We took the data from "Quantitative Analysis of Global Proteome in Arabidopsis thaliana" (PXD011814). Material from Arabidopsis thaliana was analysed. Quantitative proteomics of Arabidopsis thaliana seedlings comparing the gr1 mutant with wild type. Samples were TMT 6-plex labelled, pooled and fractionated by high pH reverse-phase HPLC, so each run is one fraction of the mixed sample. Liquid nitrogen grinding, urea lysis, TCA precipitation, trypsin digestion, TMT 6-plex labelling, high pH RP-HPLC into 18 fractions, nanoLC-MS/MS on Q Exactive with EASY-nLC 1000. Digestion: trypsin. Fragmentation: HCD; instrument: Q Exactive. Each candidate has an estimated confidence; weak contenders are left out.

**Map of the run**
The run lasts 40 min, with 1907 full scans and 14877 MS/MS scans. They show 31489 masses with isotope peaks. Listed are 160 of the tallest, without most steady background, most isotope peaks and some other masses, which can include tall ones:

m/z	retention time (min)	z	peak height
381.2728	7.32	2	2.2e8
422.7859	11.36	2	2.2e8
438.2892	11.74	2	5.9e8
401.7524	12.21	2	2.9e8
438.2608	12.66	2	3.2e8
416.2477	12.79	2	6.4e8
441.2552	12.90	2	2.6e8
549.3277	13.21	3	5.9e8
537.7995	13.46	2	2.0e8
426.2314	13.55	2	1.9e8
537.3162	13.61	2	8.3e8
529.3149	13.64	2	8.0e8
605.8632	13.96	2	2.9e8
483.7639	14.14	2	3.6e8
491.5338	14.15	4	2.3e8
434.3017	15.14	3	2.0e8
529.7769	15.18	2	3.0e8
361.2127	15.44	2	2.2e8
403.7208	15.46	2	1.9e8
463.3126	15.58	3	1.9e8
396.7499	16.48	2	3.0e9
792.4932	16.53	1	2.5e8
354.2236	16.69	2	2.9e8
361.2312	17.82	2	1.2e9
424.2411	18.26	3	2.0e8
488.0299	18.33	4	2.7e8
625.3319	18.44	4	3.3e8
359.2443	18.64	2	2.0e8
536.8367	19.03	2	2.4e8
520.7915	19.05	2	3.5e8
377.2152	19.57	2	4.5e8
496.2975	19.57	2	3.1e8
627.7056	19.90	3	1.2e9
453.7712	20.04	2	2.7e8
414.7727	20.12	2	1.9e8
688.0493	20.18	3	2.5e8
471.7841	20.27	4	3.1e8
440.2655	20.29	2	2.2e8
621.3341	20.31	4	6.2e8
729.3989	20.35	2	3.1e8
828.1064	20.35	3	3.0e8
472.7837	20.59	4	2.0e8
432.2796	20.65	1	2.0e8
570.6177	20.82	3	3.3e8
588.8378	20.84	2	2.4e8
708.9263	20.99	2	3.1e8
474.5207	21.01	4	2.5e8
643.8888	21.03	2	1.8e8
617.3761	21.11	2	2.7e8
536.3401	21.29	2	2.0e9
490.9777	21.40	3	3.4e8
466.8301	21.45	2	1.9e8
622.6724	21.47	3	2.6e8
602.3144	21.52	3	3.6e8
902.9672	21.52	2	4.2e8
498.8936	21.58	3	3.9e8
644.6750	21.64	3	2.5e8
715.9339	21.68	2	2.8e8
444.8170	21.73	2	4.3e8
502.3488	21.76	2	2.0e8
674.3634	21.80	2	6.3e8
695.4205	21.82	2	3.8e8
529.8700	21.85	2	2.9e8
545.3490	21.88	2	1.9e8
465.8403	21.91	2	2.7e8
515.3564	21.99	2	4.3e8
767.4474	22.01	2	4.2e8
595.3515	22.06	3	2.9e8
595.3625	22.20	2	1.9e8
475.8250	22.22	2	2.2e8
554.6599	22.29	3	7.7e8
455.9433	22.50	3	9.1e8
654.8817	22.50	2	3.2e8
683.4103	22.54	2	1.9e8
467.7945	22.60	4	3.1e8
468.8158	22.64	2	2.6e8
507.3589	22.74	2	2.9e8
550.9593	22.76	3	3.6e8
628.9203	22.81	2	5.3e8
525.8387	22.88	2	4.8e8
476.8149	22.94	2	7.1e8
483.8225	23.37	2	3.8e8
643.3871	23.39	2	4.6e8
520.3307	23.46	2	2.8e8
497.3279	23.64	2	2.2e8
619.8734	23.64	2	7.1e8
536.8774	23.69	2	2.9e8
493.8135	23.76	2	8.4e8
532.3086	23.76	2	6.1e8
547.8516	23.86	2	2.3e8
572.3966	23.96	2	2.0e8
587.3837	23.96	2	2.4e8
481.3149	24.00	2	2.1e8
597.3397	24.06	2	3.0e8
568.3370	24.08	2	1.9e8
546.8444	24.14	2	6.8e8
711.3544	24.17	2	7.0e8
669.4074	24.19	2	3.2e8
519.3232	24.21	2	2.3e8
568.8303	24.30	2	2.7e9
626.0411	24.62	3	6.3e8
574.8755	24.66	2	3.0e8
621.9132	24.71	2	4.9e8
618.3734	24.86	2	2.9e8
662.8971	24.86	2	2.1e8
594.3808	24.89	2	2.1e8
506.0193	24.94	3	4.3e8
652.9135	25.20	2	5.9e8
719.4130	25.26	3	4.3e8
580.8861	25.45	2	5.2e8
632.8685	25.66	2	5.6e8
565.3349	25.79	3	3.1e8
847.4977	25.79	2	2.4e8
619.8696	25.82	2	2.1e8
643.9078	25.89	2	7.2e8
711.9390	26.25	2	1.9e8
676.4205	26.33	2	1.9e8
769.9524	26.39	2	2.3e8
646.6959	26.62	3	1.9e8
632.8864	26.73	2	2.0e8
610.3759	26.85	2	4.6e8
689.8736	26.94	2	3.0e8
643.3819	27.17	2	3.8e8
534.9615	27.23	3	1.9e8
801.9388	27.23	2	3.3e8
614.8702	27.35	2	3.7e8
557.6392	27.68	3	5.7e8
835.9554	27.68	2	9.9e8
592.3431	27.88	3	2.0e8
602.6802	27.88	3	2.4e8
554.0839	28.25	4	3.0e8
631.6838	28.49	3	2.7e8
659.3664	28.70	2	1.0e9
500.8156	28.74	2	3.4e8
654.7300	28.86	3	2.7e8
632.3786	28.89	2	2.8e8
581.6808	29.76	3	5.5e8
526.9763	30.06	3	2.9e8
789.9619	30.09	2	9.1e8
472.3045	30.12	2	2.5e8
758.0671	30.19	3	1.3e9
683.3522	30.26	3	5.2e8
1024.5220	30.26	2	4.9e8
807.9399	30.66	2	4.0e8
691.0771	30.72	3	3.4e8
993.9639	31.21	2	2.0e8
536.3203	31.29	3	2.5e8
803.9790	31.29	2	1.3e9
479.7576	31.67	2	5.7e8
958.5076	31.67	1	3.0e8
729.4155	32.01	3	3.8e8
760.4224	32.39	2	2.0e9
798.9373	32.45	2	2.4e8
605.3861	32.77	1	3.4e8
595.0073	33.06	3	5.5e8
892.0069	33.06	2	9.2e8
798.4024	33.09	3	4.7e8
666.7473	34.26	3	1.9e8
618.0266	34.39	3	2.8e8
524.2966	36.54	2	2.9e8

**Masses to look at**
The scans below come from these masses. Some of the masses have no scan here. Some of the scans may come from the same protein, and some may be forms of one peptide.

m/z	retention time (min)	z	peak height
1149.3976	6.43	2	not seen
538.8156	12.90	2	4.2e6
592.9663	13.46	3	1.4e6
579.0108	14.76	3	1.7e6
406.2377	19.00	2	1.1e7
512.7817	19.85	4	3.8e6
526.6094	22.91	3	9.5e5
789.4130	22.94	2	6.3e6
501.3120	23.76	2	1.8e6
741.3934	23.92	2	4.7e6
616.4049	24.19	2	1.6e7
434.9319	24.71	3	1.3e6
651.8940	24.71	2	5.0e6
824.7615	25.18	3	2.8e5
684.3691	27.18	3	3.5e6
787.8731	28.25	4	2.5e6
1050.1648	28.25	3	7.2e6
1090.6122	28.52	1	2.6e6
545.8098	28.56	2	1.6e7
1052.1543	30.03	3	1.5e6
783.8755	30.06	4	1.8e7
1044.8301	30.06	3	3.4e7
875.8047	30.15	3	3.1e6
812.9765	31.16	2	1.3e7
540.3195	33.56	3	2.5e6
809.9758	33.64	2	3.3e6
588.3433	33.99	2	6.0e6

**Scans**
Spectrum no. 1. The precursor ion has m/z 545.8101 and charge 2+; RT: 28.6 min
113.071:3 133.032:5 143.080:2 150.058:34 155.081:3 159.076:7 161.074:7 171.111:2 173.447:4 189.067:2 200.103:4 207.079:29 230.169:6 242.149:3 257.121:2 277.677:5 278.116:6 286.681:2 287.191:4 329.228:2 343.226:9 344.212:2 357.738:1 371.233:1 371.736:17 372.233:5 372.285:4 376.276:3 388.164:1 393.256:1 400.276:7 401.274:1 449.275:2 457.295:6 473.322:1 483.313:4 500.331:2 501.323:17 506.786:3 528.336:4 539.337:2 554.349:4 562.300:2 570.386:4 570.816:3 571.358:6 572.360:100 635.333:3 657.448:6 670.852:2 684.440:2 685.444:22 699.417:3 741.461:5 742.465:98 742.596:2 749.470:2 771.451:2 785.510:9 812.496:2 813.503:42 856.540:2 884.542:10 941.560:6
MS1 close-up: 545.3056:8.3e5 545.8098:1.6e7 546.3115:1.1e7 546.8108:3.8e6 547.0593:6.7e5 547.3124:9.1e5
ID: [TMT6plex]-GITAIGAAGM (prob. 99%)
Ion assignments:
113.071 3 ?
133.032 5 ?
143.080 2 internal-AA
150.058 34 y1
155.081 3 ?
159.076 7 ?
161.074 7 ?
171.111 2 internal-IG
173.447 4 ?
189.067 2 ?
200.103 4 internal-GAA
207.079 29 y2
230.169 6 intact tag
242.149 3 internal-AIG
257.121 2 ?
277.677 5 ?
278.116 6 y3
286.681 2 ?
287.191 4 b1
329.228 2 ?
343.226 9 ?
344.212 2 ?
357.738 1 ?
371.233 1 ?
371.736 17 ?
372.233 5 ?
372.285 4 a2
376.276 3 ?
388.164 1 ?
393.256 1 ?
400.276 7 b2
401.274 1 ?
449.275 2 ?
457.295 6 ?
473.322 1 ?
483.313 4 b3-H2O
500.331 2 ?
501.323 17 b3
506.786 3 ?
528.336 4 ?
539.337 2 ?
554.349 4 b4-H2O
562.300 2 ?
570.386 4 ?
570.816 3 ?
571.358 6 ?
572.360 100 b4
635.333 3 ?
657.448 6 a5
670.852 2 ?
684.440 2 ?
685.444 22 b5
699.417 3 ?
741.461 5 ?
742.465 98 b6
742.596 2 ?
749.470 2 ?
771.451 2 ?
785.510 9 a7
812.496 2 ?
813.503 42 b7
856.540 2 a8
884.542 10 b8
941.560 6 b9

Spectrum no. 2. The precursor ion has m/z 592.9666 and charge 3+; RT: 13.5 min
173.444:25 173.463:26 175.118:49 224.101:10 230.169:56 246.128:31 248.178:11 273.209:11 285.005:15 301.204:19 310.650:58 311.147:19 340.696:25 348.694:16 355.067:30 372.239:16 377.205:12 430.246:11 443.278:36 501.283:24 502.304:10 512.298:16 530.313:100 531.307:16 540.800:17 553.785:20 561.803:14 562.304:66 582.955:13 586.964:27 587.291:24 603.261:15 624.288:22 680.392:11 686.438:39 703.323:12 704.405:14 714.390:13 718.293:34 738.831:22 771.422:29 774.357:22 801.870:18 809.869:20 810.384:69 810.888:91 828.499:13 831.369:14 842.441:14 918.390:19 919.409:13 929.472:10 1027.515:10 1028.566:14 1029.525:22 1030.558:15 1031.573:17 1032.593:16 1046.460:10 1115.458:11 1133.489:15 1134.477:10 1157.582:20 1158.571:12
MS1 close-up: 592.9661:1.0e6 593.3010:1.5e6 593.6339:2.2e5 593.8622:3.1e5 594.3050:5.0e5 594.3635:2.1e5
ID: [TMT6plex]-AAASPSGASLDEC[Carbamidomethyl]RR (prob. 99%)
Ion assignments:
173.444 25 ?
173.463 26 ?
175.118 49 y1
224.101 10 ?
230.169 56 intact tag
246.128 31 y3++
248.178 11 ?
273.209 11 a1
285.005 15 ?
301.204 19 b1
310.650 58 y4++
311.147 19 ?
340.696 25 ?
348.694 16 ?
355.067 30 ?
372.239 16 b2
377.205 12 ?
430.246 11 ?
443.278 36 b3
501.283 24 ?
502.304 10 ?
512.298 16 b4-H2O
530.313 100 b4
531.307 16 ?
540.800 17 ?
553.785 20 ?
561.803 14 ?
562.304 66 ?
582.955 13 ?
586.964 27 precursor-H2O+++
587.291 24 precursor-NH3+++
603.261 15 y4-NH3
624.288 22 y11++
680.392 11 ?
686.438 39 ?
703.323 12 y13++
704.405 14 ?
714.390 13 b6
718.293 34 y5-NH3
738.831 22 y14++
771.422 29 b7
774.357 22 ?
801.870 18 b14++
809.869 20 ?
810.384 69 ?
810.888 91 ?
828.499 13 ?
831.369 14 y6-NH3
842.441 14 b8
918.390 19 y7-NH3
919.409 13 ?
929.472 10 b9
1027.515 10 ?
1028.566 14 ?
1029.525 22 ?
1030.558 15 ?
1031.573 17 ?
1032.593 16 ?
1046.460 10 y9-NH3
1115.458 11 ?
1133.489 15 y10-NH3
1134.477 10 ?
1157.582 20 b11
1158.571 12 ?

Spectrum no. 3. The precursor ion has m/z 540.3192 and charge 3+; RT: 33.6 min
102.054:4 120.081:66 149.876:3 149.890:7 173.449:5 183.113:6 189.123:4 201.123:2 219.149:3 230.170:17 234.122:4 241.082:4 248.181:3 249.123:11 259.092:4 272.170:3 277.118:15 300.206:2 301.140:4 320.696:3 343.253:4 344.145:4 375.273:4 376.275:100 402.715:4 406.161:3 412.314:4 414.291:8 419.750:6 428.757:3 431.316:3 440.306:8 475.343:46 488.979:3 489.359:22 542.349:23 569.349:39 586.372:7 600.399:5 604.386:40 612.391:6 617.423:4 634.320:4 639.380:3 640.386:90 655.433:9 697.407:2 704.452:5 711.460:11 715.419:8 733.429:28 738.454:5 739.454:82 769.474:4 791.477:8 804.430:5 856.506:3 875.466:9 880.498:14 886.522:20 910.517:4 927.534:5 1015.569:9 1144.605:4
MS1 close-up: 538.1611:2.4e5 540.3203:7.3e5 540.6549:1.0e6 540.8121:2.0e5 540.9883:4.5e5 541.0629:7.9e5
ID: [TMT6plex]-PIEAVFEEVK[TMT6plex] (prob. 99%)
Ion assignments:
102.054 4 immonium E
120.081 66 immonium F
149.876 3 ?
149.890 7 ?
173.449 5 ?
183.113 6 ?
189.123 4 ?
201.123 2 ?
219.149 3 ?
230.170 17 intact tag
234.122 4 ?
241.082 4 internal-EE-H2O
248.181 3 ?
249.123 11 internal-FE-CO
259.092 4 internal-EE
272.170 3 ?
277.118 15 internal-FE
300.206 2 ?
301.140 4 ?
320.696 3 ?
343.253 4 ?
344.145 4 ?
375.273 4 ?
376.275 100 y1
402.715 4 ?
406.161 3 internal-FEE
412.314 4 a2
414.291 8 ?
419.750 6 ?
428.757 3 ?
431.316 3 ?
440.306 8 b2
475.343 46 y2
488.979 3 ?
489.359 22 ?
542.349 23 ?
569.349 39 b3
586.372 7 y3-H2O
600.399 5 ?
604.386 40 y3
612.391 6 a4
617.423 4 ?
634.320 4 ?
639.380 3 ?
640.386 90 b4
655.433 9 ?
697.407 2 ?
704.452 5 ?
711.460 11 a5
715.419 8 y4-H2O
733.429 28 y4
738.454 5 ?
739.454 82 b5
769.474 4 ?
791.477 8 ?
804.430 5 ?
856.506 3 ?
875.466 9 ?
880.498 14 y5
886.522 20 b6
910.517 4 ?
927.534 5 ?
1015.569 9 b7
1144.605 4 b8

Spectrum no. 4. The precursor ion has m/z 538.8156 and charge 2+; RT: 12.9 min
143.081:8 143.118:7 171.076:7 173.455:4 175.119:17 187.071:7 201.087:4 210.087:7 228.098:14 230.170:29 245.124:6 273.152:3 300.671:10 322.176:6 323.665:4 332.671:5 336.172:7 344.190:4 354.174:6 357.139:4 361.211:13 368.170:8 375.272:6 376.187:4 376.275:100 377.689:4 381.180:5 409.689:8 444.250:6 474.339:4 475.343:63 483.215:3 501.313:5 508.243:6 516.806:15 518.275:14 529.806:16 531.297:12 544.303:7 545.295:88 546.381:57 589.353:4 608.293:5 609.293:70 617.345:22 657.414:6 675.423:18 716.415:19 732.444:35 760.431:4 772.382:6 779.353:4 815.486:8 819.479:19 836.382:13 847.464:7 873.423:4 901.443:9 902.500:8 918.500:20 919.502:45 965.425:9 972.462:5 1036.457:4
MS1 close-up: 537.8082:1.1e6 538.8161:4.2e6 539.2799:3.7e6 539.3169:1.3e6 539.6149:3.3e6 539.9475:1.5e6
ID: [TMT6plex]-SSNVVVSR (prob. 90%)
Ion assignments:
143.081 8 ?
143.118 7 ?
171.076 7 ?
173.455 4 ?
175.119 17 y1
187.071 7 ?
201.087 4 ?
210.087 7 ?
228.098 14 ?
230.170 29 intact tag
245.124 6 y2-NH3
273.152 3 ?
300.671 10 ?
322.176 6 ?
323.665 4 ?
332.671 5 ?
336.172 7 ?
344.190 4 y3-NH3
354.174 6 ?
357.139 4 ?
361.211 13 ?
368.170 8 ?
375.272 6 ?
376.187 4 ?
376.275 100 ?
377.689 4 ?
381.180 5 ?
409.689 8 ?
444.250 6 ?
474.339 4 ?
475.343 63 ?
483.215 3 ?
501.313 5 ?
508.243 6 ?
516.806 15 ?
518.275 14 b3
529.806 16 precursor-H2O++
531.297 12 ?
544.303 7 ?
545.295 88 ?
546.381 57 ?
589.353 4 a4
608.293 5 ?
609.293 70 ?
617.345 22 b4
657.414 6 ?
675.423 18 ?
716.415 19 b5
732.444 35 ?
760.431 4 y7
772.382 6 ?
779.353 4 ?
815.486 8 b6
819.479 19 ?
836.382 13 ?
847.464 7 ?
873.423 4 ?
901.443 9 ?
902.500 8 b7
918.500 20 ?
919.502 45 ?
965.425 9 ?
972.462 5 ?
1036.457 4 ?

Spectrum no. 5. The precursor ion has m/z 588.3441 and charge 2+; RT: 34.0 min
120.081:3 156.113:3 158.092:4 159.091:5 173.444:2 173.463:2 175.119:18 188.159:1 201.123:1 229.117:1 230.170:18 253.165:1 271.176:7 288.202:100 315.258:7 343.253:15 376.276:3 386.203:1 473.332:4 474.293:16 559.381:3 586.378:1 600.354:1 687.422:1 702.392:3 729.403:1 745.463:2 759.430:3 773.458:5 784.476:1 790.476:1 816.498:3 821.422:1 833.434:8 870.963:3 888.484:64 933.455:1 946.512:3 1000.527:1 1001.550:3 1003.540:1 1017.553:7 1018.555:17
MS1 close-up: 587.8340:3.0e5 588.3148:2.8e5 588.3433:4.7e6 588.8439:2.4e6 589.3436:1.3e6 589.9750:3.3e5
ID: [TMT6plex]-IMLWDLR (prob. 95%)
Ion assignments:
120.081 3 ?
156.113 3 ?
158.092 4 y1-NH3
159.091 5 immonium W
173.444 2 ?
173.463 2 ?
175.119 18 y1
188.159 1 ?
201.123 1 internal-DL-CO
229.117 1 internal-DL
230.170 18 intact tag
253.165 1 ?
271.176 7 y2-NH3
288.202 100 y2
315.258 7 a1
343.253 15 b1
376.276 3 ?
386.203 1 y3-NH3
473.332 4 ?
474.293 16 b2
559.381 3 a3
586.378 1 ?
600.354 1 ?
687.422 1 ?
702.392 3 y5
729.403 1 ?
745.463 2 a4
759.430 3 ?
773.458 5 b4
784.476 1 ?
790.476 1 ?
816.498 3 ?
821.422 1 ?
833.434 8 y6
870.963 3 ?
888.484 64 b5
933.455 1 ?
946.512 3 ?
1000.527 1 ?
1001.550 3 ?
1003.540 1 ?
1017.553 7 ?
1018.555 17 ?

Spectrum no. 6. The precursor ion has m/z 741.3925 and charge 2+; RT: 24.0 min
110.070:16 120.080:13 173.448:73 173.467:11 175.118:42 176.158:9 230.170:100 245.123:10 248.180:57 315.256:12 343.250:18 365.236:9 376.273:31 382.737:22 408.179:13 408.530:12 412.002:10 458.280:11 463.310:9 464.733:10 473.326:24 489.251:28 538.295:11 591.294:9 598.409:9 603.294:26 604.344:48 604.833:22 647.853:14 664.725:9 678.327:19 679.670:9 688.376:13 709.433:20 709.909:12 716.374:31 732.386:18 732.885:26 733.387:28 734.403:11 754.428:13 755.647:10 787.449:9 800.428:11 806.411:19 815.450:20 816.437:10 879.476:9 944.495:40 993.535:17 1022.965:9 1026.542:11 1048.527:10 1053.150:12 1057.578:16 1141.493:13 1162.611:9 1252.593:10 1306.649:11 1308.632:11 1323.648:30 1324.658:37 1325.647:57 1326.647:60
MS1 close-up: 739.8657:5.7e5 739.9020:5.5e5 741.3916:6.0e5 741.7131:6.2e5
ID: [TMT6plex]-GSDNIVEIYSR (prob. 99%)
Ion assignments:
110.070 16 ?
120.080 13 ?
173.448 73 ?
173.467 11 ?
175.118 42 y1
176.158 9 ?
230.170 100 intact tag
245.123 10 y2-NH3
248.180 57 ?
315.256 12 ?
343.250 18 ?
365.236 9 ?
376.273 31 ?
382.737 22 ?
408.179 13 ?
408.530 12 ?
412.002 10 ?
458.280 11 ?
463.310 9 ?
464.733 10 ?
473.326 24 ?
489.251 28 b3
538.295 11 y4
591.294 9 ?
598.409 9 ?
603.294 26 b4
604.344 48 ?
604.833 22 ?
647.853 14 ?
664.725 9 ?
678.327 19 ?
679.670 9 ?
688.376 13 ?
709.433 20 ?
709.909 12 ?
716.374 31 b5
732.386 18 precursor-H2O++
732.885 26 precursor-NH3++
733.387 28 precursor-NH3++ 13C
734.403 11 ?
754.428 13 ?
755.647 10 ?
787.449 9 a6
800.428 11 ?
806.411 19 ?
815.450 20 b6
816.437 10 ?
879.476 9 y7
944.495 40 b7
993.535 17 y8
1022.965 9 ?
1026.542 11 ?
1048.527 10 ?
1053.150 12 ?
1057.578 16 b8
1141.493 13 ?
1162.611 9 ?
1252.593 10 ?
1306.649 11 ?
1308.632 11 ?
1323.648 30 ?
1324.658 37 ?
1325.647 57 ?
1326.647 60 ?

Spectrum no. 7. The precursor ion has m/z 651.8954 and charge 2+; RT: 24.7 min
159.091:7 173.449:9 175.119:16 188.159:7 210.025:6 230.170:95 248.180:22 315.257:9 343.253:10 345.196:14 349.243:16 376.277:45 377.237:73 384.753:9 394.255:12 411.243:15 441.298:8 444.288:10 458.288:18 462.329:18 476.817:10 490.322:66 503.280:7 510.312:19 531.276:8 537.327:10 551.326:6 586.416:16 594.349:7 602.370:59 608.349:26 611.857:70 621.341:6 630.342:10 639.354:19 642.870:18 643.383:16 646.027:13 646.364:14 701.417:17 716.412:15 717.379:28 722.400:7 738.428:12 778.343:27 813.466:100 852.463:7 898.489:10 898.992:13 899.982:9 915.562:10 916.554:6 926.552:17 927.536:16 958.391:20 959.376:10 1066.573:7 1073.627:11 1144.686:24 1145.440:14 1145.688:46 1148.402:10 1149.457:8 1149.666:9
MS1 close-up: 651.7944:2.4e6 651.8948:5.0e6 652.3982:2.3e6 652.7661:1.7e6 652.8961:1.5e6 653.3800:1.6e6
ID: [TMT6plex]-FLPNPEK[TMT6plex] (prob. 95%)
Ion assignments:
159.091 7 ?
173.449 9 ?
175.119 16 ?
188.159 7 ?
210.025 6 ?
230.170 95 intact tag
248.180 22 ?
315.257 9 ?
343.253 10 ?
345.196 14 ?
349.243 16 a1
376.277 45 y1
377.237 73 b1
384.753 9 ?
394.255 12 ?
411.243 15 ?
441.298 8 ?
444.288 10 ?
458.288 18 ?
462.329 18 a2
476.817 10 ?
490.322 66 b2
503.280 7 ?
510.312 19 ?
531.276 8 ?
537.327 10 ?
551.326 6 ?
586.416 16 ?
594.349 7 ?
602.370 59 y3
608.349 26 ?
611.857 70 ?
621.341 6 ?
630.342 10 ?
639.354 19 ?
642.870 18 ?
643.383 16 precursor-NH3++
646.027 13 ?
646.364 14 ?
701.417 17 b4
716.412 15 y4
717.379 28 ?
722.400 7 ?
738.428 12 ?
778.343 27 ?
813.466 100 y5
852.463 7 ?
898.489 10 ?
898.992 13 ?
899.982 9 ?
915.562 10 ?
916.554 6 ?
926.552 17 y6
927.536 16 ?
958.391 20 ?
959.376 10 ?
1066.573 7 ?
1073.627 11 ?
1144.686 24 ?
1145.440 14 ?
1145.688 46 ?
1148.402 10 ?
1149.457 8 ?
1149.666 9 ?

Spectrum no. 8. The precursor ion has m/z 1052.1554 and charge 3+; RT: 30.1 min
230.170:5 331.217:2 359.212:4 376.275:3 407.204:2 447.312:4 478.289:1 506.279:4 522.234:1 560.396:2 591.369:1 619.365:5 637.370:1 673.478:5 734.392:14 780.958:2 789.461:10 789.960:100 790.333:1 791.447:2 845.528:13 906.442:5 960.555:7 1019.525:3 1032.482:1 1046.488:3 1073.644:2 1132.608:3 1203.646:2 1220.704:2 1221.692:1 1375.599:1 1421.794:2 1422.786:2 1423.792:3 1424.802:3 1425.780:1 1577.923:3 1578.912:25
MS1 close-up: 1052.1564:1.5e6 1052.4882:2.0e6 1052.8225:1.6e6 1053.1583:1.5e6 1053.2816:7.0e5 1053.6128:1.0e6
ID: [TMT6plex]-LPDSFRPSSNPGTGDFEVTYVDDTMR + a sodium ion in place of a proton (+21.982 Da) (site open) (prob. 40%); alternatively [TMT6plex]-EFELPDNAGTVC[Carbamidomethyl]C[Carbamidomethyl]AHIDQTC[Carbamidomethyl]C[Carbamidomethyl]AK[TMT6plex] (prob. 20%)
More than one peptide fits the precursor and some of the fragments.
Ion assignments for the first candidate:
230.170 5 intact tag
331.217 2 ?
359.212 4 ?
376.275 3 ?
407.204 2 y3
447.312 4 ?
478.289 1 ?
506.279 4 ?
522.234 1 y4
560.396 2 ?
591.369 1 ?
619.365 5 ?
637.370 1 ?
673.478 5 ?
734.392 14 ?
780.958 2 ?
789.461 10 ?
789.960 100 ?
790.333 1 ?
791.447 2 ?
845.528 13 ?
906.442 5 ?
960.555 7 ?
1019.525 3 ?
1032.482 1 ?
1046.488 3 precursor-NH3+++
1073.644 2 ?
1132.608 3 ?
1203.646 2 ?
1220.704 2 ?
1221.692 1 ?
1375.599 1 y11
1421.794 2 ?
1422.786 2 ?
1423.792 3 ?
1424.802 3 ?
1425.780 1 ?
1577.923 3 ?
1578.912 25 ?

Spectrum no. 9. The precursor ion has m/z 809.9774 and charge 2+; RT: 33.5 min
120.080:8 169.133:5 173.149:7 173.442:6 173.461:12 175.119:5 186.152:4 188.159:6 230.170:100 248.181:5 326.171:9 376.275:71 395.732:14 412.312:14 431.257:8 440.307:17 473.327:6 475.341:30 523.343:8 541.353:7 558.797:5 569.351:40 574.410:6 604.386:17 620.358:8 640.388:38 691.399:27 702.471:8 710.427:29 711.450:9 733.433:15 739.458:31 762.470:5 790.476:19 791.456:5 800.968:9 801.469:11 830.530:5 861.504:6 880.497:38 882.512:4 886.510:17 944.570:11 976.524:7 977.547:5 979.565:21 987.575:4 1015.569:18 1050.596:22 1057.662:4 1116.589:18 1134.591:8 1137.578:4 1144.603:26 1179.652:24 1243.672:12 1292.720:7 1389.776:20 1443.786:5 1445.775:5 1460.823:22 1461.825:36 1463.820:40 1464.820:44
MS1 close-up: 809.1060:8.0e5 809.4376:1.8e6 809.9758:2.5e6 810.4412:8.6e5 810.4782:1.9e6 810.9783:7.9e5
Same neutral mass as scan 3, in a different charge state and at about the same time. Recurring here: that scan's b6, b7, b8, y1, y2, y3, y4 and y5.
ID: [TMT6plex]-PIEAVFEEVK[TMT6plex] (prob. 99%)
Ion assignments:
120.080 8 immonium F
169.133 5 ?
173.149 7 ?
173.442 6 ?
173.461 12 ?
175.119 5 ?
186.152 4 ?
188.159 6 ?
230.170 100 intact tag
248.181 5 ?
326.171 9 ?
376.275 71 y1
395.732 14 ?
412.312 14 a2
431.257 8 ?
440.307 17 b2
473.327 6 ?
475.341 30 y2
523.343 8 ?
541.353 7 a3
558.797 5 ?
569.351 40 b3
574.410 6 ?
604.386 17 y3
620.358 8 ?
640.388 38 b4
691.399 27 ?
702.471 8 ?
710.427 29 ?
711.450 9 ?
733.433 15 y4
739.458 31 b5
762.470 5 ?
790.476 19 ?
791.456 5 ?
800.968 9 precursor-H2O++
801.469 11 precursor-NH3++
830.530 5 ?
861.504 6 ?
880.497 38 y5
882.512 4 ?
886.510 17 b6
944.570 11 ?
976.524 7 ?
977.547 5 ?
979.565 21 y6
987.575 4 a7
1015.569 18 b7
1050.596 22 y7
1057.662 4 ?
1116.589 18 ?
1134.591 8 ?
1137.578 4 ?
1144.603 26 b8
1179.652 24 y8
1243.672 12 b9
1292.720 7 y9
1389.776 20 ?
1443.786 5 ?
1445.775 5 ?
1460.823 22 ?
1461.825 36 ?
1463.820 40 ?
1464.820 44 ?

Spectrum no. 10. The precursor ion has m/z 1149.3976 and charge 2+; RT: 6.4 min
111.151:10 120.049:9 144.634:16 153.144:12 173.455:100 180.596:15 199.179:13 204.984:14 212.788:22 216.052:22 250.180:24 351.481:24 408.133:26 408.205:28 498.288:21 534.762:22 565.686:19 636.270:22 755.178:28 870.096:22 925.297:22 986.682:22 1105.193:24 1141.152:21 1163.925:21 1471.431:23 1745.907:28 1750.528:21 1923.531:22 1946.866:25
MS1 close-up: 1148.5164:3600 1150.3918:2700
ID: no peptide assigned

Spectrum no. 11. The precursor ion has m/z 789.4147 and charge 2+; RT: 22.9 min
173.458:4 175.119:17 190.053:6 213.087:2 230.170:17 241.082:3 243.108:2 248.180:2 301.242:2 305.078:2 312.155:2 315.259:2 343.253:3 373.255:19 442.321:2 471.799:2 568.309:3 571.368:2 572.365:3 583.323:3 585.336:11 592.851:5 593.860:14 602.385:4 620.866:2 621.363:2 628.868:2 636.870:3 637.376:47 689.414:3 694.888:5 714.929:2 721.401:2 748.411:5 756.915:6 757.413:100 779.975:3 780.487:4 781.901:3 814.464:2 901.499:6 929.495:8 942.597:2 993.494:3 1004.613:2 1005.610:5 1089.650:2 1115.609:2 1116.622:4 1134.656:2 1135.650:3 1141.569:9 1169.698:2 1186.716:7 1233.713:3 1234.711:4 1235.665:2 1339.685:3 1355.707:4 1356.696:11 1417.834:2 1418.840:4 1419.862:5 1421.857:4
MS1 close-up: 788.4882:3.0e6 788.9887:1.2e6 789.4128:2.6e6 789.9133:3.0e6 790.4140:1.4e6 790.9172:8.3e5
ID: [Acetyl]-M[Oxidation]DSPFK[TMT6plex]PDVVR (prob. 99%)
Ion assignments:
173.458 4 ?
175.119 17 y1
190.053 6 b1
213.087 2 ?
230.170 17 intact tag
241.082 3 b2-CH4SO
243.108 2 ?
248.180 2 ?
301.242 2 ?
305.078 2 b2
312.155 2 internal-PDV
315.259 2 ?
343.253 3 ?
373.255 19 y3
442.321 2 ?
471.799 2 y6++
568.309 3 y5-NH3
571.368 2 ?
572.365 3 ?
583.323 3 ?
585.336 11 y5
592.851 5 ?
593.860 14 y8++
602.385 4 internal-PFK[TMT6plex]
620.866 2 ?
621.363 2 ?
628.868 2 y9-NH3++
636.870 3 ?
637.376 47 y9++
689.414 3 internal-SPFK[TMT6plex]
694.888 5 y10++
714.929 2 ?
721.401 2 ?
748.411 5 ?
756.915 6 ?
757.413 100 precursor-CH4SO++
779.975 3 ?
780.487 4 ?
781.901 3 ?
814.464 2 internal-PFK[TMT6plex]PD
901.499 6 ?
929.495 8 b6-CH4SO
942.597 2 y6
993.494 3 b6
1004.613 2 ?
1005.610 5 ?
1089.650 2 y7
1115.609 2 ?
1116.622 4 ?
1134.656 2 ?
1135.650 3 ?
1141.569 9 b8-CH4SO
1169.698 2 y8-NH3
1186.716 7 y8
1233.713 3 ?
1234.711 4 ?
1235.665 2 ?
1339.685 3 ?
1355.707 4 ?
1356.696 11 ?
1417.834 2 ?
1418.840 4 ?
1419.862 5 ?
1421.857 4 ?

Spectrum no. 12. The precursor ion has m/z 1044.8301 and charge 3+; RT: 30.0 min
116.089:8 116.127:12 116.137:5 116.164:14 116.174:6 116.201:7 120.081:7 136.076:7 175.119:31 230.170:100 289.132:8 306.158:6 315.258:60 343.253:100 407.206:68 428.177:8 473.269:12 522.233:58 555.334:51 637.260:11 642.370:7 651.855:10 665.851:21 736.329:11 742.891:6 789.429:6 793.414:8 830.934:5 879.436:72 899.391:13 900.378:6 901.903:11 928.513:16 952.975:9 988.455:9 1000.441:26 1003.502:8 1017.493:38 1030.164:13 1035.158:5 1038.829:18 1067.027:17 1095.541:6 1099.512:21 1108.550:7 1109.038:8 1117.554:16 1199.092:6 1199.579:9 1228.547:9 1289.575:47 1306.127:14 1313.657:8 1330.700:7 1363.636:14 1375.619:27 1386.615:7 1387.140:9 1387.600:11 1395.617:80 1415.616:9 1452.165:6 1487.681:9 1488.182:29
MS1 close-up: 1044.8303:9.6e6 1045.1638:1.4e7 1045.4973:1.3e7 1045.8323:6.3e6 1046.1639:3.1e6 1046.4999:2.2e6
ID: [TMT6plex]-LPDSFRPSSNPGTGDFEVTYVDDTMR (prob. 99%)
Ion assignments:
116.089 8 ?
116.127 12 ?
116.137 5 ?
116.164 14 ?
116.174 6 ?
116.201 7 ?
120.081 7 immonium F
136.076 7 immonium Y
175.119 31 y1
230.170 100 intact tag
289.132 8 y2-NH3
306.158 6 y2
315.258 60 a1
343.253 100 b1
407.206 68 y3
428.177 8 internal-PGTGD
473.269 12 b6++
522.233 58 y4
555.334 51 b3
637.260 11 y5
642.370 7 b4
651.855 10 ?
665.851 21 b10++
736.329 11 y6
742.891 6 b12++
789.429 6 b5
793.414 8 b13++
830.934 5 ?
879.436 72 b15++
899.391 13 y7
900.378 6 ?
901.903 11 y16++
928.513 16 b6-NH3
952.975 9 b16++
988.455 9 ?
1000.441 26 y8
1003.502 8 ?
1017.493 38 b17++
1030.164 13 ?
1035.158 5 ?
1038.829 18 precursor-H2O+++
1067.027 17 b18++
1095.541 6 ?
1099.512 21 y9
1108.550 7 b19-H2O++
1109.038 8 b19-NH3++
1117.554 16 b19++
1199.092 6 b20++
1199.579 9 ?
1228.547 9 y10
1289.575 47 y23++
1306.127 14 b22++
1313.657 8 b10-NH3
1330.700 7 b10
1363.636 14 b23++
1375.619 27 y11
1386.615 7 y25-H2O++
1387.140 9 ?
1387.600 11 ?
1395.617 80 y25++
1415.616 9 ?
1452.165 6 ?
1487.681 9 ?
1488.182 29 ?

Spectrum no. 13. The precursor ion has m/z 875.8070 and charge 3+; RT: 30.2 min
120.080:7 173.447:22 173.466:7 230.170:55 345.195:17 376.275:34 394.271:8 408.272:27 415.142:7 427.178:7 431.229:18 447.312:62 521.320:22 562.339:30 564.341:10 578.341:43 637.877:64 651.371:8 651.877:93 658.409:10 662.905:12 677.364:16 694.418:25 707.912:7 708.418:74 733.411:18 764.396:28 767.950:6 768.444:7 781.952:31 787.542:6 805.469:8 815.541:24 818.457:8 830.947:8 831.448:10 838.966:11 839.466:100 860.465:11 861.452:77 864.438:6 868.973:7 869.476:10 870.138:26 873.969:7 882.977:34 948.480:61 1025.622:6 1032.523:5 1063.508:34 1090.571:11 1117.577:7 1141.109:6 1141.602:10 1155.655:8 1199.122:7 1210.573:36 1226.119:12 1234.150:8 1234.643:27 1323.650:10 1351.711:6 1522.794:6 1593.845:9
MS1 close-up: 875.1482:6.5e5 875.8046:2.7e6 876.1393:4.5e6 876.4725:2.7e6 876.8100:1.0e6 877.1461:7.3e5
ID: [TMT6plex]-DLK[TMT6plex]PENFLFDSPSDDAK[TMT6plex] (prob. 99%)
Ion assignments:
120.080 7 immonium F
173.447 22 ?
173.466 7 ?
230.170 55 intact tag
345.195 17 b1
376.275 34 y1
394.271 8 ?
408.272 27 b3++
415.142 7 internal-PSDD
427.178 7 ?
431.229 18 y6++
447.312 62 y2
521.320 22 b5++
562.339 30 y3
564.341 10 ?
578.341 43 b6++
637.877 64 ?
651.371 8 ?
651.877 93 b7++
658.409 10 ?
662.905 12 ?
677.364 16 y4
694.418 25 ?
707.912 7 ?
708.418 74 b8++
733.411 18 ?
764.396 28 y5
767.950 6 ?
768.444 7 ?
781.952 31 b9++
787.542 6 a3
805.469 8 ?
815.541 24 b3
818.457 8 ?
830.947 8 b10-NH3++
831.448 10 b10-NH3++ 13C
838.966 11 ?
839.466 100 b10++
860.465 11 ?
861.452 77 y6
864.438 6 ?
868.973 7 ?
869.476 10 ?
870.138 26 precursor-NH3+++
873.969 7 b11-H2O++
882.977 34 b11++
948.480 61 y7
1025.622 6 ?
1032.523 5 ?
1063.508 34 y8
1090.571 11 ?
1117.577 7 ?
1141.109 6 y16++
1141.602 10 y16++ 13C
1155.655 8 ?
1199.122 7 ?
1210.573 36 y9
1226.119 12 ?
1234.150 8 ?
1234.643 27 ?
1323.650 10 y10
1351.711 6 ?
1522.794 6 ?
1593.845 9 ?

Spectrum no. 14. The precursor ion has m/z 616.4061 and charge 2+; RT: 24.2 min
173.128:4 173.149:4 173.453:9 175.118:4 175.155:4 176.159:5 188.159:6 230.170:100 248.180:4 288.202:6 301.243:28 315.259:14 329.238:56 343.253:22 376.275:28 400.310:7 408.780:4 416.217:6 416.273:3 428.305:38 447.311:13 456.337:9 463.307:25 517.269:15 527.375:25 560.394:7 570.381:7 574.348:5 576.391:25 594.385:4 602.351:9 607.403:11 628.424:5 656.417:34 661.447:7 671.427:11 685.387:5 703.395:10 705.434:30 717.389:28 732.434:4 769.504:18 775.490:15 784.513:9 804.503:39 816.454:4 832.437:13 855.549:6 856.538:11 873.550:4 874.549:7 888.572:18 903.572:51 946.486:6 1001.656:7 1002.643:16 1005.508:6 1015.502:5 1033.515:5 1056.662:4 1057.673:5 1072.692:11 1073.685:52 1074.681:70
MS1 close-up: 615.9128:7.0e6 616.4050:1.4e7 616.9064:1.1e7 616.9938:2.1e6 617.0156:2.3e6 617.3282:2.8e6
ID: [TMT6plex]-VVVELSK[TMT6plex] (prob. 95%)
Ion assignments:
173.128 4 ?
173.149 4 ?
173.453 9 ?
175.118 4 ?
175.155 4 ?
176.159 5 ?
188.159 6 ?
230.170 100 intact tag
248.180 4 ?
288.202 6 ?
301.243 28 a1
315.259 14 ?
329.238 56 b1
343.253 22 ?
376.275 28 y1
400.310 7 a2
408.780 4 ?
416.217 6 ?
416.273 3 ?
428.305 38 b2
447.311 13 ?
456.337 9 ?
463.307 25 y2
517.269 15 ?
527.375 25 b3
560.394 7 ?
570.381 7 ?
574.348 5 ?
576.391 25 y3
594.385 4 ?
602.351 9 ?
607.403 11 precursor-H2O++
628.424 5 a4
656.417 34 b4
661.447 7 ?
671.427 11 ?
685.387 5 ?
703.395 10 ?
705.434 30 y4
717.389 28 ?
732.434 4 ?
769.504 18 b5
775.490 15 ?
784.513 9 ?
804.503 39 y5
816.454 4 ?
832.437 13 ?
855.549 6 ?
856.538 11 b6
873.550 4 ?
874.549 7 ?
888.572 18 ?
903.572 51 y6
946.486 6 ?
1001.656 7 ?
1002.643 16 ?
1005.508 6 ?
1015.502 5 ?
1033.515 5 ?
1056.662 4 ?
1057.673 5 ?
1072.692 11 ?
1073.685 52 ?
1074.681 70 ?

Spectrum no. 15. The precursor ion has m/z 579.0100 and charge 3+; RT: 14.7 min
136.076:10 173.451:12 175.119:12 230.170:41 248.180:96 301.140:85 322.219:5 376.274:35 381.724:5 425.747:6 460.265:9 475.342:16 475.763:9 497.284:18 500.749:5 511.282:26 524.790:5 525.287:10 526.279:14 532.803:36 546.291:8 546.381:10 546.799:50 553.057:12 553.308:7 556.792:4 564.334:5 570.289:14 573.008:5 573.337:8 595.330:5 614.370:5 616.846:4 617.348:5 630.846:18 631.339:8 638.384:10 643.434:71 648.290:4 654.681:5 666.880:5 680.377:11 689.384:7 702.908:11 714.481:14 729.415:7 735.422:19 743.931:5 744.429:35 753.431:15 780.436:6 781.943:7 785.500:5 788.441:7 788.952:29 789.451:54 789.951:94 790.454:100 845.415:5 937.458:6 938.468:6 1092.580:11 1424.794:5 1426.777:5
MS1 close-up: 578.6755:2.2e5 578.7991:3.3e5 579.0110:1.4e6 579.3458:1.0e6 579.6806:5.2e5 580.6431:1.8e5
ID: unidentified

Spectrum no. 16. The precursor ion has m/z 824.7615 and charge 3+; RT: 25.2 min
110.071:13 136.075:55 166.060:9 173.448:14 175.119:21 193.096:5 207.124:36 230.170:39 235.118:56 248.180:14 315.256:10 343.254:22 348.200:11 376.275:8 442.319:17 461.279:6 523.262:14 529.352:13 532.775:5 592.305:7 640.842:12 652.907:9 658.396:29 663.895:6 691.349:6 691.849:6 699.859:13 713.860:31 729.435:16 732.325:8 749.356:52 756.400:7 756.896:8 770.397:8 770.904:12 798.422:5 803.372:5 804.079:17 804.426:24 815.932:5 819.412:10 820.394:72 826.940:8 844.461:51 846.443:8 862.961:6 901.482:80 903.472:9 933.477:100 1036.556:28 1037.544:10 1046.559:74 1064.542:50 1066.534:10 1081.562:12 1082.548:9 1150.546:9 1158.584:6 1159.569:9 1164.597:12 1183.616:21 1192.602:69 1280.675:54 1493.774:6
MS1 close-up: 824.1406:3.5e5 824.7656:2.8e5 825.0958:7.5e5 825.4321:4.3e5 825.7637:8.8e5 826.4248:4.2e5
ID: [TMT6plex]-IVSEADGYQPHLIAPEQGYR (prob. 99%)
Ion assignments:
110.071 13 immonium H
136.075 55 immonium Y
166.060 9 ?
173.448 14 ?
175.119 21 y1
193.096 5 ?
207.124 36 internal-PH-CO
230.170 39 intact tag
235.118 56 internal-PH
248.180 14 ?
315.256 10 a1
343.254 22 b1
348.200 11 internal-PHL
376.275 8 ?
442.319 17 b2
461.279 6 ?
523.262 14 y4
529.352 13 b3
532.775 5 ?
592.305 7 ?
640.842 12 y11++
652.907 9 ?
658.396 29 b4
663.895 6 ?
691.349 6 ?
691.849 6 ?
699.859 13 ?
713.860 31 b11++
729.435 16 b5
732.325 8 y6-NH3
749.356 52 y6
756.400 7 ?
756.896 8 ?
770.397 8 b12++
770.904 12 b12++ 13C
798.422 5 ?
803.372 5 y7-NH3
804.079 17 ?
804.426 24 ?
815.932 5 ?
819.412 10 ?
820.394 72 y7
826.940 8 b13++
844.461 51 b6
846.443 8 ?
862.961 6 ?
901.482 80 b7
903.472 9 ?
933.477 100 y8
1036.556 28 a8
1037.544 10 ?
1046.559 74 y9
1064.542 50 b8
1066.534 10 ?
1081.562 12 ?
1082.548 9 ?
1150.546 9 ?
1158.584 6 ?
1159.569 9 ?
1164.597 12 ?
1183.616 21 y10
1192.602 69 b9
1280.675 54 y11
1493.774 6 ?

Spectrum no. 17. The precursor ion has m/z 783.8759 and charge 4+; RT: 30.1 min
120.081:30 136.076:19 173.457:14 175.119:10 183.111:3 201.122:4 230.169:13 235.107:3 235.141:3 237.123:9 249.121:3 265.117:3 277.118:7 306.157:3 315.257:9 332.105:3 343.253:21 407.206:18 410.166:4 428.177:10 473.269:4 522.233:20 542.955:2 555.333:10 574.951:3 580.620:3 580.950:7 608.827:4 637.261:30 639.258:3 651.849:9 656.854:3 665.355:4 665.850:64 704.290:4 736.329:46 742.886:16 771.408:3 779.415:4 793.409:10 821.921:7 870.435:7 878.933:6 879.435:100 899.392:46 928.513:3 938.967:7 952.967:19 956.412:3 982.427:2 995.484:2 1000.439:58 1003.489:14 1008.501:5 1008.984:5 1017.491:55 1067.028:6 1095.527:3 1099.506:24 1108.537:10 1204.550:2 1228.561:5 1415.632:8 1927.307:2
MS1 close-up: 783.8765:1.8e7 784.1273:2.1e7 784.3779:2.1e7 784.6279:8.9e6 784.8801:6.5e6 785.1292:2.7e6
Same neutral mass as scan 12, in a different charge state and at about the same time. The peaks in common include that scan's y2, y3, y4, y5, y6, y7, y8 and y9.
ID: [TMT6plex]-LPDSFRPSSNPGTGDFEVTYVDDTMR (prob. 99%)
Ion assignments:
120.081 30 immonium F
136.076 19 immonium Y
173.457 14 ?
175.119 10 y1
183.111 3 internal-VT-H2O
201.122 4 internal-VT
230.169 13 intact tag
235.107 3 internal-SF
235.141 3 ?
237.123 9 internal-TY-CO
249.121 3 internal-FE-CO
265.117 3 internal-TY
277.118 7 internal-FE
306.157 3 y2
315.257 9 a1
332.105 3 internal-DDT
343.253 21 b1
407.206 18 y3
410.166 4 ?
428.177 10 internal-PGTGD
473.269 4 b6++
522.233 20 y4
542.955 2 ?
555.333 10 b3
574.951 3 ?
580.620 3 ?
580.950 7 ?
608.827 4 b9++
637.261 30 y5
639.258 3 ?
651.849 9 ?
656.854 3 ?
665.355 4 ?
665.850 64 b10++
704.290 4 ?
736.329 46 y6
742.886 16 b12++
771.408 3 ?
779.415 4 ?
793.409 10 b13++
821.921 7 b14++
870.435 7 b15-H2O++
878.933 6 ?
879.435 100 b15++
899.392 46 y7
928.513 3 b6-NH3
938.967 7 ?
952.967 19 b16++
956.412 3 ?
982.427 2 y8-H2O
995.484 2 ?
1000.439 58 y8
1003.489 14 ?
1008.501 5 ?
1008.984 5 b17-NH3++
1017.491 55 b17++
1067.028 6 b18++
1095.527 3 ?
1099.506 24 y9
1108.537 10 b19-H2O++
1204.550 2 ?
1228.561 5 ?
1415.632 8 ?
1927.307 2 ?

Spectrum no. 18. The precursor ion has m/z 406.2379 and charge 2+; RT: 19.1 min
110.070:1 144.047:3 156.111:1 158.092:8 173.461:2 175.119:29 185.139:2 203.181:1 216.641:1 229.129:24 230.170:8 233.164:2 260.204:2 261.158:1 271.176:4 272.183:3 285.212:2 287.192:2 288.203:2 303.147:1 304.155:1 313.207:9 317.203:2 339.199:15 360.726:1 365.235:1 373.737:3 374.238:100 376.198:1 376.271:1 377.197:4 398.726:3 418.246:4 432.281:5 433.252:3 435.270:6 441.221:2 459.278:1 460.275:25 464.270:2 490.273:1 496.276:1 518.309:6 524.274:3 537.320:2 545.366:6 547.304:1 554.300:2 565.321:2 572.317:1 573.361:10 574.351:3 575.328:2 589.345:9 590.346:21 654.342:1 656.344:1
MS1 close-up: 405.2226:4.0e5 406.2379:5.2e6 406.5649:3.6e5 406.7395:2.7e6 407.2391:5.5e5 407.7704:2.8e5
ID: none found

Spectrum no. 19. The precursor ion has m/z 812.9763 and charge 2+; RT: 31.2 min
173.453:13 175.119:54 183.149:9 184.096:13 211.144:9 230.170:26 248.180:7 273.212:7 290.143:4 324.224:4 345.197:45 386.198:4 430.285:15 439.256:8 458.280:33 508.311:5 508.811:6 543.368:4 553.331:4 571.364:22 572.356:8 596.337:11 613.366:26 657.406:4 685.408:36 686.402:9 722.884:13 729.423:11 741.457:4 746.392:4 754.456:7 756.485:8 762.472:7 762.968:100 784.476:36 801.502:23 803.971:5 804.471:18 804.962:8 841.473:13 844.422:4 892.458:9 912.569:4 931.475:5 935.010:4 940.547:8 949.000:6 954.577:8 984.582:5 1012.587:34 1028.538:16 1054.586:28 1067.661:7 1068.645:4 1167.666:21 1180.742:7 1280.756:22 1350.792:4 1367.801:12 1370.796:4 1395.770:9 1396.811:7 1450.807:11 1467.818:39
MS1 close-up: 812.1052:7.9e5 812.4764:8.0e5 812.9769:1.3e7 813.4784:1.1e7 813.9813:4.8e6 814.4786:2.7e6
ID: [TMT6plex]-DLIYK[TMT6plex]MLDR (prob. 55%)
Ion assignments:
173.453 13 ?
175.119 54 y1
183.149 9 ?
184.096 13 ?
211.144 9 ?
230.170 26 intact tag
248.180 7 ?
273.212 7 ?
290.143 4 y2
324.224 4 ?
345.197 45 b1
386.198 4 y3-NH3
430.285 15 a2
439.256 8 ?
458.280 33 b2
508.311 5 ?
508.811 6 ?
543.368 4 a3
553.331 4 ?
571.364 22 b3
572.356 8 ?
596.337 11 ?
613.366 26 ?
657.406 4 ?
685.408 36 ?
686.402 9 ?
722.884 13 ?
729.423 11 ?
741.457 4 ?
746.392 4 ?
754.456 7 ?
756.485 8 ?
762.472 7 ?
762.968 100 ?
784.476 36 ?
801.502 23 ?
803.971 5 precursor-H2O++
804.471 18 ?
804.962 8 ?
841.473 13 ?
844.422 4 ?
892.458 9 ?
912.569 4 ?
931.475 5 ?
935.010 4 ?
940.547 8 ?
949.000 6 ?
954.577 8 ?
984.582 5 ?
1012.587 34 ?
1028.538 16 ?
1054.586 28 y6
1067.661 7 ?
1068.645 4 ?
1167.666 21 y7
1180.742 7 ?
1280.756 22 y8
1350.792 4 ?
1367.801 12 ?
1370.796 4 ?
1395.770 9 ?
1396.811 7 ?
1450.807 11 ?
1467.818 39 ?

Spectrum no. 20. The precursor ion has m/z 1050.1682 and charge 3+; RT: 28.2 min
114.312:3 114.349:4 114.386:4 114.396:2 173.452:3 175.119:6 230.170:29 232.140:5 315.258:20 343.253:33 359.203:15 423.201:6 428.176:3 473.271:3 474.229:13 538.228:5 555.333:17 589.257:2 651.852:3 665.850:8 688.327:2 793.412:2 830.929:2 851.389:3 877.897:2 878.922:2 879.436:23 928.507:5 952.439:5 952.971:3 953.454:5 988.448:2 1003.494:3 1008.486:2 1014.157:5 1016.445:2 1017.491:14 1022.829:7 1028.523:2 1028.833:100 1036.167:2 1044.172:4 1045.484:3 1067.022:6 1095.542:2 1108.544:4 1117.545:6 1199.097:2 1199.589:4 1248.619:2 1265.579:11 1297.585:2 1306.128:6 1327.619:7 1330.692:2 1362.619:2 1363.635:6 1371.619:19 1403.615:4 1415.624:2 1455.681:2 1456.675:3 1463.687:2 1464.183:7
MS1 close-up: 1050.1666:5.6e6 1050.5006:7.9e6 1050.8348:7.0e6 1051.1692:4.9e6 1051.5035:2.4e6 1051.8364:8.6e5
Compared with scan 17, this peptide measures about 16.01 Da heavier. Shared peaks include scan 17's b6++, b10++, b13++, b15++, b16++, b17++, b18++ and y1. Moved by the same mass: that scan's y4 to 538.228.
ID: [TMT6plex]-LPDSFRPSSNPGTGDFEVTYVDDTM[Oxidation]R (prob. 90%)
Ion assignments:
114.312 3 ?
114.349 4 ?
114.386 4 ?
114.396 2 ?
173.452 3 ?
175.119 6 y1
230.170 29 intact tag
232.140 5 ?
315.258 20 a1
343.253 33 b1
359.203 15 y3-CH4SO
423.201 6 y3
428.176 3 internal-PGTGD
473.271 3 b6++
474.229 13 y4-CH4SO
538.228 5 y4
555.333 17 b3
589.257 2 y5-CH4SO
651.852 3 ?
665.850 8 b10++
688.327 2 y6-CH4SO
793.412 2 b13++
830.929 2 ?
851.389 3 y7-CH4SO
877.897 2 ?
878.922 2 ?
879.436 23 b15++
928.507 5 b6-NH3
952.439 5 y8-CH4SO
952.971 3 b16++
953.454 5 ?
988.448 2 ?
1003.494 3 ?
1008.486 2 b17-H2O++
1014.157 5 ?
1016.445 2 ?
1017.491 14 b17++
1022.829 7 ?
1028.523 2 ?
1028.833 100 precursor-CH4SO+++
1036.167 2 ?
1044.172 4 ?
1045.484 3 ?
1067.022 6 b18++
1095.542 2 ?
1108.544 4 b19-H2O++
1117.545 6 b19++
1199.097 2 ?
1199.589 4 ?
1248.619 2 b21++
1265.579 11 y23-CH4SO++
1297.585 2 y23++
1306.128 6 b22++
1327.619 7 y11-CH4SO
1330.692 2 b10
1362.619 2 ?
1363.635 6 b23++
1371.619 19 y25-CH4SO++
1403.615 4 y25++
1415.624 2 ?
1455.681 2 ?
1456.675 3 ?
1463.687 2 ?
1464.183 7 ?

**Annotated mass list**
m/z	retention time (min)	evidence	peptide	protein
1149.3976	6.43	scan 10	no label	-
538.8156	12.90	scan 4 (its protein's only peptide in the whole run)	[TMT6plex]-SSNVVVSR	At2g20020 (rests on one peptide)
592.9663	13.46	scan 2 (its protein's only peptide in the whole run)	[TMT6plex]-AAASPSGASLDEC[Carbamidomethyl]RR	APY1 (rests on one peptide)
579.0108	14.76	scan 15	no label	-
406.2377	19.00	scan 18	no label	-
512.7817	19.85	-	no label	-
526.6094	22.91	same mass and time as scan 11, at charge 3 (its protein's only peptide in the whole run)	[Acetyl]-M[Oxidation]DSPFK[TMT6plex]PDVVR	At3g12800 (rests on one peptide)
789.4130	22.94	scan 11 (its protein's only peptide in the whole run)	[Acetyl]-M[Oxidation]DSPFK[TMT6plex]PDVVR	At3g12800 (rests on one peptide)
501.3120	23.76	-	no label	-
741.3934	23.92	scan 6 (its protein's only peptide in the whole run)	[TMT6plex]-GSDNIVEIYSR	Homoserine dehydrogenase (A0A178U956) (rests on one peptide)
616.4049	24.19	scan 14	[TMT6plex]-VVVELSK[TMT6plex]	Dienelactone hydrolase domain-containing protein (A0A654FBX6)
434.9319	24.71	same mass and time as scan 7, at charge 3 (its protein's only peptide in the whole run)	[TMT6plex]-FLPNPEK[TMT6plex]	At5g15810 (or a close relative) (rests on one peptide)
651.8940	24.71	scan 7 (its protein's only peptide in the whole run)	[TMT6plex]-FLPNPEK[TMT6plex]	At5g15810 (or a close relative) (rests on one peptide)
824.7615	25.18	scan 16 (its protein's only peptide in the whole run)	[TMT6plex]-IVSEADGYQPHLIAPEQGYR	DRP1E (rests on one peptide)
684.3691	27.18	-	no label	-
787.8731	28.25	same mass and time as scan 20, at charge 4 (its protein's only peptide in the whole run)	[TMT6plex]-LPDSFRPSSNPGTGDFEVTYVDDTM[Oxidation]R	PAP6 (rests on one peptide)
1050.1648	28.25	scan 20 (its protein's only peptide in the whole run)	[TMT6plex]-LPDSFRPSSNPGTGDFEVTYVDDTM[Oxidation]R	PAP6 (rests on one peptide)
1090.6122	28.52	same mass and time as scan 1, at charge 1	[TMT6plex]-GITAIGAAGM	Dienelactone hydrolase domain-containing protein (A0A654FBX6)
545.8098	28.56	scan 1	[TMT6plex]-GITAIGAAGM	Dienelactone hydrolase domain-containing protein (A0A654FBX6)
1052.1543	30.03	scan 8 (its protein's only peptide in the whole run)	[TMT6plex]-LPDSFRPSSNPGTGDFEVTYVDDTMR + a sodium ion in place of a proton (+21.982 Da) (site open) (only a guess)	PAP6, if the peptide is right (rests on one peptide)
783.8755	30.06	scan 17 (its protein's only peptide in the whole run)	[TMT6plex]-LPDSFRPSSNPGTGDFEVTYVDDTMR	PAP6 (rests on one peptide)
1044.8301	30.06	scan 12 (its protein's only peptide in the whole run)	[TMT6plex]-LPDSFRPSSNPGTGDFEVTYVDDTMR	PAP6 (rests on one peptide)
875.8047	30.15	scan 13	[TMT6plex]-DLK[TMT6plex]PENFLFDSPSDDAK[TMT6plex]	CPK4
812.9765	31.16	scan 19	[TMT6plex]-DLIYK[TMT6plex]MLDR (uncertain)	CPK4, if the peptide is right
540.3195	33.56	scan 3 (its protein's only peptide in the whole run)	[TMT6plex]-PIEAVFEEVK[TMT6plex]	UMK3 (rests on one peptide)
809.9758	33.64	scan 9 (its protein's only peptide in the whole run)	[TMT6plex]-PIEAVFEEVK[TMT6plex]	UMK3 (rests on one peptide)
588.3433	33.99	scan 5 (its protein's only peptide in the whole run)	[TMT6plex]-IMLWDLR	WDR12 (rests on one peptide)

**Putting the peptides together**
- Scans 1 and 14: 2 peptides of Dienelactone hydrolase domain-containing protein (At3g23600, A0A654FBX6). These scans cover residues 117-126 and 132-138 of its 239 residues.